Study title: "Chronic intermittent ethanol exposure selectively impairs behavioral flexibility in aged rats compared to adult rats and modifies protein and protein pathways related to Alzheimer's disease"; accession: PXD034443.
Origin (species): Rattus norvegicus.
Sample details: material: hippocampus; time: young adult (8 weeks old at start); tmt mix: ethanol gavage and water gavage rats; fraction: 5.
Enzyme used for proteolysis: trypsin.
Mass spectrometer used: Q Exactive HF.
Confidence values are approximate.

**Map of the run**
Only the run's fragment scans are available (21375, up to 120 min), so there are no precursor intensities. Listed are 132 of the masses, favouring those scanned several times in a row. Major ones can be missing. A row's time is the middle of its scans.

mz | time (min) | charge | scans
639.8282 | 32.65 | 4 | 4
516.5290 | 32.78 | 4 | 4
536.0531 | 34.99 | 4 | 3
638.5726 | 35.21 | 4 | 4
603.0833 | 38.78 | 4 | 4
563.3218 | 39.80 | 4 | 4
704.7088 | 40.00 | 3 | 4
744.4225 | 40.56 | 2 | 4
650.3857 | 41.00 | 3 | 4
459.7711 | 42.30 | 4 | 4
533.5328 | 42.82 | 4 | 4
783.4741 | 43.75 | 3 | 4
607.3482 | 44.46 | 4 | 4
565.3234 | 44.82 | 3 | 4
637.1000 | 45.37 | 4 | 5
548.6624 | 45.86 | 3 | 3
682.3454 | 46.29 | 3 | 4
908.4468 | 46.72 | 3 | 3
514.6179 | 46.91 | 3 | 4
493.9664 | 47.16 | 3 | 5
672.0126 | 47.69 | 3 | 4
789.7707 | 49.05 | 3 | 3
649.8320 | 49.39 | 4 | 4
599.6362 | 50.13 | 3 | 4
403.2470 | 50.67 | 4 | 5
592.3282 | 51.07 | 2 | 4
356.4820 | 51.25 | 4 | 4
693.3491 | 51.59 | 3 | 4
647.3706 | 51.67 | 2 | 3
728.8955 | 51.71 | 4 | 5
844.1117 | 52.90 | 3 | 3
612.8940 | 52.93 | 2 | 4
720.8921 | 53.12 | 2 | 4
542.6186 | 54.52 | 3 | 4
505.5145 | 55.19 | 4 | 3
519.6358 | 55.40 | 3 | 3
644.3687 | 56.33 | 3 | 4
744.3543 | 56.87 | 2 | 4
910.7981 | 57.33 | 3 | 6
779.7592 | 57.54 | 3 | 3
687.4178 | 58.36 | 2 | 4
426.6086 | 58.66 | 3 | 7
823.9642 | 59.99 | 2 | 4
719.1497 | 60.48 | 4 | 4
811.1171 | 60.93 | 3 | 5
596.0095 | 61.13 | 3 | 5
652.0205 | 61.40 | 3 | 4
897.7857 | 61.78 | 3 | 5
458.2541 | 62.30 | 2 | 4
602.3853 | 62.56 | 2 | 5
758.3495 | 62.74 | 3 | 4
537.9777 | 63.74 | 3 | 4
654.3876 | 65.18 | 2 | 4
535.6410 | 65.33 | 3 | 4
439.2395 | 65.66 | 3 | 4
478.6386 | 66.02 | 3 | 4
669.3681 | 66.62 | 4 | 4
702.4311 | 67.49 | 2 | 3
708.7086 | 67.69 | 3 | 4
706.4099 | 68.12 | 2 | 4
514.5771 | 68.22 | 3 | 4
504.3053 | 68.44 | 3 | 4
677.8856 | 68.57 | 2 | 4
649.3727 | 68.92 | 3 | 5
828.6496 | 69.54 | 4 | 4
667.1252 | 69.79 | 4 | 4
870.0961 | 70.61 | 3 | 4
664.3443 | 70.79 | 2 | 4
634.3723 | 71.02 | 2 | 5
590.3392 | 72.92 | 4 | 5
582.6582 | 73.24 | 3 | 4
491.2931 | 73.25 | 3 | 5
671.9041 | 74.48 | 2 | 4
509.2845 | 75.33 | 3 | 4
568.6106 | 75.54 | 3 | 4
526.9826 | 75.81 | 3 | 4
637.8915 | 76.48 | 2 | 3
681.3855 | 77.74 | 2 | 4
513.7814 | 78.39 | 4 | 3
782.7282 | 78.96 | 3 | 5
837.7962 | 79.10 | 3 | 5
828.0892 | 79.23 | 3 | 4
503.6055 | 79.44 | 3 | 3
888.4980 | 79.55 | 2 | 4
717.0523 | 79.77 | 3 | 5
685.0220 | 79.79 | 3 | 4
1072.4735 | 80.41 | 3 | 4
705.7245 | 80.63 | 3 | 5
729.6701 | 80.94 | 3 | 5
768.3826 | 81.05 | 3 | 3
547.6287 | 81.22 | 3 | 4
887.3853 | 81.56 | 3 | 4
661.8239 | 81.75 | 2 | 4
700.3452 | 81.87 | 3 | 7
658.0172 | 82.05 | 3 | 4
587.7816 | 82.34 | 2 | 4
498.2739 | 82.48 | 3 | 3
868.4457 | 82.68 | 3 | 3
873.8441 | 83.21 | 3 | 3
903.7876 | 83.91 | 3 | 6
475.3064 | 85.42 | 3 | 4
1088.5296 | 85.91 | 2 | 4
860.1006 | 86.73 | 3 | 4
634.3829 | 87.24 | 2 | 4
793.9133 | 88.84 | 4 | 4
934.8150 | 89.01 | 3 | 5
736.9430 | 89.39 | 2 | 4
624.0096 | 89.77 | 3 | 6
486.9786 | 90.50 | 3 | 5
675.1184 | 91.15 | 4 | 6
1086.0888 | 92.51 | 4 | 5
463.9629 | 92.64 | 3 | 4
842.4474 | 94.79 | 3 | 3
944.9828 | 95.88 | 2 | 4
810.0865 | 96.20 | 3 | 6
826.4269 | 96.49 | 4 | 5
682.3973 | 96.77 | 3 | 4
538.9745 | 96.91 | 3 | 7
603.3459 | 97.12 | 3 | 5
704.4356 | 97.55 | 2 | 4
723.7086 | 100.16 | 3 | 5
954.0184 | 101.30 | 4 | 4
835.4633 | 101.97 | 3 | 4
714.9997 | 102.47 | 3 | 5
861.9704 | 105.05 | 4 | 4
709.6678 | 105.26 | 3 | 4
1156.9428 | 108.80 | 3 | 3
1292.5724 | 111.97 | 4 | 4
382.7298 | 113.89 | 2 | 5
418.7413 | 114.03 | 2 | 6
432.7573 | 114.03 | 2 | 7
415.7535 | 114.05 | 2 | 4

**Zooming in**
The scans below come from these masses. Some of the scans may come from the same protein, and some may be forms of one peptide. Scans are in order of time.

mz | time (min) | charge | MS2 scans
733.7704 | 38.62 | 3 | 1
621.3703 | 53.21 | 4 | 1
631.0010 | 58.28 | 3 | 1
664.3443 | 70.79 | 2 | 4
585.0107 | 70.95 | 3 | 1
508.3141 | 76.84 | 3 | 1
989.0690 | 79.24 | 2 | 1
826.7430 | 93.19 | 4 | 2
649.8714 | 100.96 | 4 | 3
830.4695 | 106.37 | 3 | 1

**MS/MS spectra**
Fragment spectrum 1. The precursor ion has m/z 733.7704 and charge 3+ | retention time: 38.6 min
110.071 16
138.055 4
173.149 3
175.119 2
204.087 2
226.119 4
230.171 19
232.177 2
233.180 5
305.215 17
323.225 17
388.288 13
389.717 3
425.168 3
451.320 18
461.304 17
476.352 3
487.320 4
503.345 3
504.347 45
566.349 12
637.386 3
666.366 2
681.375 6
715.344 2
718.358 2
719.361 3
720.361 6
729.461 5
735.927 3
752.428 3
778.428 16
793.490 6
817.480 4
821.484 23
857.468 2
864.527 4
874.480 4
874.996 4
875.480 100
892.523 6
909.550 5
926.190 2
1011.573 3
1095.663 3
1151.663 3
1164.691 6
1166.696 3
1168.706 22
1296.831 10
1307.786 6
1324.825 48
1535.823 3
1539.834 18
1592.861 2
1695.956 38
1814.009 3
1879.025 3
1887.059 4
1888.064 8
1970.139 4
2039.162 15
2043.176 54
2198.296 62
Suggested sequence: AK[TMTpro]PQYK[TMTpro]PPDDK[TMTpro] (0.99)
Protein: Microtubule-associated protein 6 (Map6, Q63560)
What each peak is: 875.48 (y5), 1324.83 (b6), 504.35 (b2), 1695.96 (y9), 821.48 (internal K[TMTpro]PQY), 451.32 (y1), 305.22 (cleaved tag), 778.43 (y4), 566.35 (y2), 1296.83 (a6), 892.52 (b5), 1307.79 (y6), 681.38 (y3), 729.46 (b4), 226.12 (internal PQ), 487.32 (b2-NH3), 817.48 (b9 2+), 864.53 (a5), 875.00 (b10 2+), 425.17 (internal PPDD), 735.93 (y7 2+), 389.72 (y4 2+), 476.35 (a2), 857.47 (y5-H2O)

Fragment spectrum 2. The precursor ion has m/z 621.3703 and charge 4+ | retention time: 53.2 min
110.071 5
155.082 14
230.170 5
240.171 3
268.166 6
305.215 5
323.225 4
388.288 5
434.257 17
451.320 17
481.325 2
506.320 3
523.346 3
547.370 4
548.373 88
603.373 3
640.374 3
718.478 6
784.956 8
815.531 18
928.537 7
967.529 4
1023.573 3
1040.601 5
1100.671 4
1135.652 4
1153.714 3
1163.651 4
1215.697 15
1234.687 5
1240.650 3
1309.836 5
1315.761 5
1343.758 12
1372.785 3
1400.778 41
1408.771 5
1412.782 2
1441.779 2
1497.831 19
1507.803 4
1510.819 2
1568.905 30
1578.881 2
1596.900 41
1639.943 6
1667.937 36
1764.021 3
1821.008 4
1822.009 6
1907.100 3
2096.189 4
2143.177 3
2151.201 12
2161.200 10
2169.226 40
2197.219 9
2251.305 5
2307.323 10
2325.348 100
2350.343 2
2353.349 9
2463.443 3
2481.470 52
Suggested sequence: [TMTpro]-EPHK[TMTpro]DQGPVAPGLPK[TMTpro] (0.99)
Protein: Microtubule-associated protein 6 (Map6, Q63560)
What each peak is: 548.37 (y2), 1596.90 (b9), 1400.78 (b7), 1667.94 (b10), 1568.91 (a9), 1497.83 (b8), 815.53 (y5), 451.32 (y1), 434.26 (b1), 1215.70 (b5), 155.08 (internal GP), 1343.76 (b6), 268.17 (internal PVA), 1822.01 (b12), 1639.94 (a10), 718.48 (y4), 110.07 (imm(H)), 1315.76 (a6), 305.22 (cleaved tag), 967.53 (internal PHK[TMTpro]DQG), 1100.67 (b4), 640.37 (a3), 1372.79 (a7), 1578.88 (b9-H2O)

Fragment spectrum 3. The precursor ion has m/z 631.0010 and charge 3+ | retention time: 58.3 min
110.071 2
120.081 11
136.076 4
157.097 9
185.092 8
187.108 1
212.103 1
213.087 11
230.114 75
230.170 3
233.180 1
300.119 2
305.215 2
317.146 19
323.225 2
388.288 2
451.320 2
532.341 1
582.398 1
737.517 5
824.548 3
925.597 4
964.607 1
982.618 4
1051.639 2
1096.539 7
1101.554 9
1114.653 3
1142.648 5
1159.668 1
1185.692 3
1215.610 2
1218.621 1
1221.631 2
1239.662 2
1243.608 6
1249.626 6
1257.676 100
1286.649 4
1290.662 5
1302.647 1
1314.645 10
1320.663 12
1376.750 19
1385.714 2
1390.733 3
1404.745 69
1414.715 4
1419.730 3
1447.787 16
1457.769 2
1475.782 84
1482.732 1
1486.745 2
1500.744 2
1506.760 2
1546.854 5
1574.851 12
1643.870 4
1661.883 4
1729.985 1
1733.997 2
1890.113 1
Suggested sequence: [TMTpro]-K[TMTpro]STGC[Carbamidomethyl]DFAVSPN (0.99)
Protein: Succinyl-CoA:3-ketoacid coenzyme A transferase 1, mitochondrial (Oxct1, B2GV06)
What each peak is: 1257.68 (b6), 1475.78 (b8), 230.11 (y2), 1404.75 (b7), 1376.75 (a7), 317.15 (y3), 1447.79 (a8), 1574.85 (b9), 120.08 (imm(F)), 213.09 (y2-NH3), 157.10 (internal SP-CO), 185.09 (internal SP), 1142.65 (b5), 1546.85 (a9), 737.52 (b1), 925.60 (b3), 1643.87 (b10-H2O), 982.62 (b4), 1661.88 (b10), 824.55 (b2), 1114.65 (a5), 1457.77 (b8-H2O), 305.22 (cleaved tag), 300.12 (y3-NH3), 1239.66 (b6-H2O), 187.11 (internal VS), 212.10 (y2-H2O), 964.61 (b4-H2O)

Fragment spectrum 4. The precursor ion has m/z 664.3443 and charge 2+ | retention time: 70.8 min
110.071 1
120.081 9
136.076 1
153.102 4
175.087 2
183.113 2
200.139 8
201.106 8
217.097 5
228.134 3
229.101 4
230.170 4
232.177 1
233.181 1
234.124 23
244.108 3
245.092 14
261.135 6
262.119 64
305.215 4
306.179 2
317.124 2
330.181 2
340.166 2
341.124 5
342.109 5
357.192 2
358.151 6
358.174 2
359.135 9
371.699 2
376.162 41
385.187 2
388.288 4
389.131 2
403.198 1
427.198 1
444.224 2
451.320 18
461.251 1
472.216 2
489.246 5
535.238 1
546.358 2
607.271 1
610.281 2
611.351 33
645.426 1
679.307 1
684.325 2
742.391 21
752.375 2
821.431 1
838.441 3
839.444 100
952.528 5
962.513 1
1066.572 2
Suggested sequence: NFNLPMC[Carbamidomethyl]K[TMTpro] (0.99)
Protein: Succinyl-CoA:3-ketoacid coenzyme A transferase 1, mitochondrial (Oxct1, B2GV06)
What each peak is: 839.44 (y4), 262.12 (b2), 376.16 (b3), 611.35 (y2), 234.12 (a2), 742.39 (y3), 451.32 (y1), 245.09 (b2-NH3), 120.08 (imm(F)), 359.14 (b3-NH3), 200.14 (internal NL-CO), 201.11 (internal PM-CO), 358.15 (b3-H2O), 489.25 (b4), 952.53 (y5), 305.22 (cleaved tag), 229.10 (internal PM), 244.11 (b2-H2O), 228.13 (internal NL), 389.13 (internal PMC[Carbamidomethyl]), 472.22 (b4-NH3), 1066.57 (y6), 821.43 (y4-H2O), 461.25 (a4)

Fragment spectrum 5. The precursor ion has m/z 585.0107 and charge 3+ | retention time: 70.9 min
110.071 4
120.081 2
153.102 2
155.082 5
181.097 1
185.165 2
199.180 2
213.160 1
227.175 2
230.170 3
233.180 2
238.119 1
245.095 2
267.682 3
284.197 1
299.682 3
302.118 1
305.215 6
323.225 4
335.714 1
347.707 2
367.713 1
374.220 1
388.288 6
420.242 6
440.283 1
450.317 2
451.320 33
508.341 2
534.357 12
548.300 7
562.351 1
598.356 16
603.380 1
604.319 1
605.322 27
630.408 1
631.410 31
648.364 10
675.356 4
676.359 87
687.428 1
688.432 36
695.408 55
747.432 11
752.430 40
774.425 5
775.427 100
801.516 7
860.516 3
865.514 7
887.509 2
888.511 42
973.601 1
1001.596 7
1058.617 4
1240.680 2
Suggested sequence: [TMTpro]-DQGAVLLGPM[Oxidation]K[TMTpro] (0.99)
Protein: Microtubule-associated protein 6 (Map6, Q63560)
What each peak is: 775.43 (b5), 676.36 (b4), 695.41 (y3), 888.51 (b6), 752.43 (y4), 688.43 (y4-CH4SO), 451.32 (y1), 631.41 (y3-CH4SO), 605.32 (b3), 598.36 (y2), 534.36 (y2-CH4SO), 747.43 (a5), 648.36 (a4), 865.51 (y5), 548.30 (b2), 1001.60 (b7), 801.52 (y5-CH4SO), 420.24 (b1), 305.22 (cleaved tag), 155.08 (internal GP), 1058.62 (b8), 860.52 (a6), 267.68 (y2-CH4SO 2+), 299.68 (y2 2+), 199.18 (internal LL-CO), 245.10 (internal PM[Oxidation]), 185.17 (internal VL-CO), 227.18 (internal LL), 302.12 (internal GPM[Oxidation]), 284.20 (internal AVL), 973.60 (a7), 213.16 (internal VL)

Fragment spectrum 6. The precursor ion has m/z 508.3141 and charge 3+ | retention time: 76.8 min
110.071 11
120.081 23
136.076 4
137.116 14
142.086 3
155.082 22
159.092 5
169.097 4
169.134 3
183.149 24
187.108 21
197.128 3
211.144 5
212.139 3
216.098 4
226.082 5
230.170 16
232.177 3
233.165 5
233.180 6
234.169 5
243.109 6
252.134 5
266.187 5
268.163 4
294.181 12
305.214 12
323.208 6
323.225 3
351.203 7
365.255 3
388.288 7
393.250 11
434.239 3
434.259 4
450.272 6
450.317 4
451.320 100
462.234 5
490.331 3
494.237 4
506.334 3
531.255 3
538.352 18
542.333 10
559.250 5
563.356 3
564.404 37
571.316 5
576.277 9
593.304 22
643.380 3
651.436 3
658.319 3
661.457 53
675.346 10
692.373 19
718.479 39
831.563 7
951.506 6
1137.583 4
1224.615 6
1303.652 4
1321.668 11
Suggested sequence: NQGPPVVLGPIK[TMTpro] (0.99)
Protein: Microtubule-associated protein 6 (Map6, Q63560)
What each peak is: 451.32 (y1), 661.46 (y3), 718.48 (y4), 564.40 (y2), 183.15 (internal PI-CO), 593.30 (b6), 155.08 (internal GP), 692.37 (b7), 294.18 (internal PPV), 305.21 (cleaved tag), 393.25 (internal PPVV), 675.35 (b7-NH3), 576.28 (b6-NH3), 831.56 (y5), 351.20 (internal GPPV), 243.11 (b2), 226.08 (b2-NH3), 252.13 (internal GPP), 211.14 (internal PI), 494.24 (b5), 268.16 (internal LGP), 169.13 (internal PV-CO), 506.33 (internal PPVVL), 197.13 (internal PV), 563.36 (internal PPVVLG)

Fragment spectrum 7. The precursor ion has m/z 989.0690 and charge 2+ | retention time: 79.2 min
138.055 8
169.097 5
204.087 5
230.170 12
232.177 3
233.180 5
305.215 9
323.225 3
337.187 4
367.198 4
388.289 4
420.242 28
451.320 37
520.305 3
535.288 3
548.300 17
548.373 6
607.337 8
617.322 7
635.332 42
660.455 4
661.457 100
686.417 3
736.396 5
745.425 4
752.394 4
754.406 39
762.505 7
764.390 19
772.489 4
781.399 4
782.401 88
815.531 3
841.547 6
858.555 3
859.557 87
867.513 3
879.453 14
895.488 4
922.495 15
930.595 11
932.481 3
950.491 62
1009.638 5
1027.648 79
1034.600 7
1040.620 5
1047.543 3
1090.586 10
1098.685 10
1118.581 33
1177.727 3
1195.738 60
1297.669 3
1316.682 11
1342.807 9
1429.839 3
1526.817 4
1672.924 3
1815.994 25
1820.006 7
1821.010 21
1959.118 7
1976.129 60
Suggested sequence: [TMTpro]-DQSFPAPAPTPLK[TMTpro] (0.99)
Protein: Microtubule-associated protein 6 (Map6, Q63560)
What each peak is: 661.46 (y3), 782.40 (b4), 859.56 (y5), 1027.65 (y7), 950.49 (b6), 1195.74 (y9), 635.33 (b3), 754.41 (a4), 451.32 (y1), 1118.58 (b8), 420.24 (b1), 764.39 (b4-H2O), 548.30 (b2), 922.50 (a6), 879.45 (b5), 1316.68 (b10), 930.60 (y6), 1090.59 (a8), 1098.69 (y8), 1342.81 (y10), 305.22 (cleaved tag), 607.34 (a3), 762.51 (y4), 617.32 (b3-H2O), 841.55 (y5-H2O), 169.10 (internal PA), 1009.64 (y7-H2O), 337.19 (internal PAPA), 367.20 (internal PAPT), 1526.82 (b12), 520.31 (a2), 1429.84 (y11), 1047.54 (b7), 932.48 (b6-H2O), 1177.73 (y9-H2O), 535.29 (internal PAPAPT)

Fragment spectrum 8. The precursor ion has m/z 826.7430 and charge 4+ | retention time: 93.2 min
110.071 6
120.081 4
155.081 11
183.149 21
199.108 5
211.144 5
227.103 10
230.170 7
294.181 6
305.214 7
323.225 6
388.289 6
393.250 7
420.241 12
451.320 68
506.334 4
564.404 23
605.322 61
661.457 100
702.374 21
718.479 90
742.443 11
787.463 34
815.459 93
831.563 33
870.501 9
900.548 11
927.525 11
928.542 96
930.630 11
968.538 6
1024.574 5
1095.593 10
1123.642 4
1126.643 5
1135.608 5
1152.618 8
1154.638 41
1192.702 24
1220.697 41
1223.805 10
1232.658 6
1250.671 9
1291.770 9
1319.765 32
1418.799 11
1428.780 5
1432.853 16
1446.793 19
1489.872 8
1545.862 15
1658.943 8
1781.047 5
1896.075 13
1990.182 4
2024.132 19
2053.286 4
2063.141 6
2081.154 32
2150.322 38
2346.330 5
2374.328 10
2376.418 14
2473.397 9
Against scan 6, the neutral mass is about 1781.02 Da heavier. Recurring here: that scan's y1, y2, y3, y4 and y5. Shifted by that mass: that scan's b2 to 2024.13 (b13 here), b6 to 2374.33 (b17 here), b7 to 2473.40 (b18 here).
Suggested sequence: [TMTpro]-DQGPILPEPPK[TMTpro]N[Deamidated]QGPPVVLGPIK[TMTpro] (0.95)
Protein: Microtubule-associated protein 6 (Map6, Q63560)
What each peak is: 661.46 (y3), 928.54 (b6), 815.46 (b5), 718.48 (y4), 451.32 (y1), 605.32 (b3), 1154.64 (b8), 2150.32 (y15), 787.46 (a5), 831.56 (y5), 2081.15 (b14), 564.40 (y2), 183.15 (internal PI-CO), 702.37 (b4), 2024.13 (b13), 2376.42 (y17), 1896.08 (b12), 420.24 (b1), 742.44 (internal PPK[TMTpro]N[Deamidated]), 155.08 (internal GP), 927.53 (internal PPK[TMTpro]N[Deamidated]QG), 930.63 (y6), 900.55 (y20 3+), 1418.80 (b22-NH3 2+), 2374.33 (b17), 227.10 (internal PE), 1223.81 (y9), 2473.40 (b18), 870.50 (internal PPK[TMTpro]N[Deamidated]Q), 305.21 (cleaved tag), 393.25 (internal PPVV), 2063.14 (b14-H2O), 294.18 (internal PPV), 968.54 (internal PEPPK[TMTpro]N[Deamidated]), 211.14 (internal PI), 199.11 (internal PE-CO), 2346.33 (a17), 1126.64 (a8), 1781.05 (b11), 506.33 (internal PPVVL)

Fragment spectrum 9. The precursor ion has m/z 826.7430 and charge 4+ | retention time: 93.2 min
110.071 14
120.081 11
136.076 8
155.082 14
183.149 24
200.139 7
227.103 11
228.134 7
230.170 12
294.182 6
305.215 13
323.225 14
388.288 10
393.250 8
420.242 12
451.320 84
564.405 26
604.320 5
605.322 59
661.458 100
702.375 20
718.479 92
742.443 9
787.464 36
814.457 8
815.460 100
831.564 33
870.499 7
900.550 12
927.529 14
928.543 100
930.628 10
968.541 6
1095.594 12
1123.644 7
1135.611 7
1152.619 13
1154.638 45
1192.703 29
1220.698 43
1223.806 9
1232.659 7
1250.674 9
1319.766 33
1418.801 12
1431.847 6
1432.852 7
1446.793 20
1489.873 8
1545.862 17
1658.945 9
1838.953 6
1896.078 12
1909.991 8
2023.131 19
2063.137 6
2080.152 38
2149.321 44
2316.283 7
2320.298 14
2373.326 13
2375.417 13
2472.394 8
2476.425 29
The same precursor as scan 8 and at about the same time. Shared peaks include that scan's y1, y2, y3, y4, y5, y6, y9 and y20 3+.
Suggested sequence: [TMTpro]-DQGPILPEPPK[TMTpro]N[Deamidated]QGPPVVLGPIK[TMTpro] (0.80) / [TMTpro]-DQGPILPEPPK[TMTpro]NQ[Deamidated]GPPVVLGPIK[TMTpro] (0.10)
Protein: Microtubule-associated protein 6 (Map6, Q63560)
What each peak is for the first candidate: 928.54 (b6), 815.46 (b5), 661.46 (y3), 718.48 (y4), 451.32 (y1), 605.32 (b3), 1154.64 (b8), 787.46 (a5), 831.56 (y5), 564.41 (y2), 702.38 (b4), 927.53 (internal PPK[TMTpro]N[Deamidated]QG), 155.08 (internal GP), 305.22 (cleaved tag), 420.24 (b1), 1418.80 (b22-NH3 2+), 1896.08 (b12), 900.55 (y20 3+), 227.10 (internal PE), 930.63 (y6), 1223.81 (y9), 742.44 (internal PPK[TMTpro]N[Deamidated]), 393.25 (internal PPVV), 870.50 (internal PPK[TMTpro]N[Deamidated]Q), 968.54 (internal PEPPK[TMTpro]N[Deamidated]), 2063.14 (b14-H2O), 294.18 (internal PPV)

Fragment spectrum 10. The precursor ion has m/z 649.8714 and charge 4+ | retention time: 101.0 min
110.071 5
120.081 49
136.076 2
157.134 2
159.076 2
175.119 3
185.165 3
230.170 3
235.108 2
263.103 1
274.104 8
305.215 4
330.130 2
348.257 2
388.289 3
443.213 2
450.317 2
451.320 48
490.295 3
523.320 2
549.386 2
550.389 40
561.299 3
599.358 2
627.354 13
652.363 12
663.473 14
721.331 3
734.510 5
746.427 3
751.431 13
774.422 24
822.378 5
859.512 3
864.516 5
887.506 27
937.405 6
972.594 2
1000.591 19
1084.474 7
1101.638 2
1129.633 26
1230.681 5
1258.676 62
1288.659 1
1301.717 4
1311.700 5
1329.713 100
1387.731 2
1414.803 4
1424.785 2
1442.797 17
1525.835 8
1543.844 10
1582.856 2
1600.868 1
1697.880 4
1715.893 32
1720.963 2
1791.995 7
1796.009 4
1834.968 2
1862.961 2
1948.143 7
Suggested sequence: [TMTpro]-GQHFILEEAITGDFALVK[TMTpro] (0.99)
Protein: Succinyl-CoA:3-ketoacid coenzyme A transferase 1, mitochondrial (Oxct1, B2GV06)
What each peak is: 1329.71 (b9), 1258.68 (b8), 120.08 (imm(F)), 451.32 (y1), 550.39 (y2), 1715.89 (b13), 887.51 (b5), 1129.63 (b7), 774.42 (b4), 1000.59 (b6), 1442.80 (b10), 663.47 (y3), 627.35 (b3), 1543.84 (b11), 1525.84 (b11-H2O), 274.10 (internal TGD), 734.51 (y4), 1311.70 (b9-H2O), 1230.68 (a8), 110.07 (imm(H)), 1697.88 (b13-H2O), 1414.80 (a10), 1301.72 (a9), 305.22 (cleaved tag), 859.51 (a5), 746.43 (a4), 490.30 (b2), 1834.97 (a14), 1101.64 (a7), 443.21 (internal LEEA), 1862.96 (b14), 599.36 (a3), 1582.86 (b12-H2O), 235.11 (internal DF-CO), 972.59 (a6), 159.08 (internal TG), 330.13 (internal EEA), 1424.79 (b10-H2O), 263.10 (internal DF), 1600.87 (b12)

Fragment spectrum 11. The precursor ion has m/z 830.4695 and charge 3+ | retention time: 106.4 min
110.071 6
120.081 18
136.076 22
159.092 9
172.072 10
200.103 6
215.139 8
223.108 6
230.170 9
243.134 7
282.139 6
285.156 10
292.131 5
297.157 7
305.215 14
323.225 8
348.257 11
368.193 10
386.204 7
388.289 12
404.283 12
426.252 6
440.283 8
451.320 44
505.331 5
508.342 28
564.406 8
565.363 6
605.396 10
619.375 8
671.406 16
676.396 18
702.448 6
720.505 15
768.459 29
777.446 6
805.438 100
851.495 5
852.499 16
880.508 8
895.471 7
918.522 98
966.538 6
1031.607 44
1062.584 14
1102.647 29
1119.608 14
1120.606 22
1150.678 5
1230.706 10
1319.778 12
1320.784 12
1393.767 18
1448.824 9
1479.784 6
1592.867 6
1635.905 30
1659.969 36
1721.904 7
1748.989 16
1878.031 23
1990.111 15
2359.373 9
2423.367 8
Suggested sequence: NGLTLIELWEGLTVDDIRK[TMTpro] (0.99)
Protein: Succinyl-CoA:3-ketoacid coenzyme A transferase 1, mitochondrial (Oxct1, B2GV06)
What each peak is: 451.32 (y1), 1635.91 (y11), 1878.03 (y13), 1748.99 (y12), 720.51 (y3), 305.22 (cleaved tag), 1320.78 (y9), 368.19 (b4-H2O), 172.07 (b2), 285.16 (b3), 159.09 (imm(W)), 386.20 (b4), 1150.68 (y7)

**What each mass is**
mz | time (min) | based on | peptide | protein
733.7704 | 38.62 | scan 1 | AK[TMTpro]PQYK[TMTpro]PPDDK[TMTpro] | Map6
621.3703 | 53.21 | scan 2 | [TMTpro]-EPHK[TMTpro]DQGPVAPGLPK[TMTpro] | Map6
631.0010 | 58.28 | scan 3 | [TMTpro]-K[TMTpro]STGC[Carbamidomethyl]DFAVSPN | Oxct1
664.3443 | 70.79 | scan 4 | NFNLPMC[Carbamidomethyl]K[TMTpro] | Oxct1
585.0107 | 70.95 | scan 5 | [TMTpro]-DQGAVLLGPM[Oxidation]K[TMTpro] | Map6
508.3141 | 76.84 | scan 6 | NQGPPVVLGPIK[TMTpro] | Map6
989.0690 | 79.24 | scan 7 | [TMTpro]-DQSFPAPAPTPLK[TMTpro] | Map6
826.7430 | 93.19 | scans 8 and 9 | [TMTpro]-DQGPILPEPPK[TMTpro]N[Deamidated]QGPPVVLGPIK[TMTpro] | Map6
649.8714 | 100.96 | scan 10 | [TMTpro]-GQHFILEEAITGDFALVK[TMTpro] | Oxct1
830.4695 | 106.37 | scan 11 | NGLTLIELWEGLTVDDIRK[TMTpro] | Oxct1

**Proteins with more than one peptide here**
- Scans 1, 2, 5, 6, 7, 8 and 9: 6 peptides of Microtubule-associated protein 6 (Map6, Q63560). These scans cover residues 494-504, 631-645, 690-700, 756-768 and 864-886 of its 952 residues.
- Scans 3, 4, 10 and 11: 4 peptides of Succinyl-CoA:3-ketoacid coenzyme A transferase 1, mitochondrial (Oxct1, B2GV06). These scans cover residues 194-211, 229-236 and 482-511 of its 520 residues.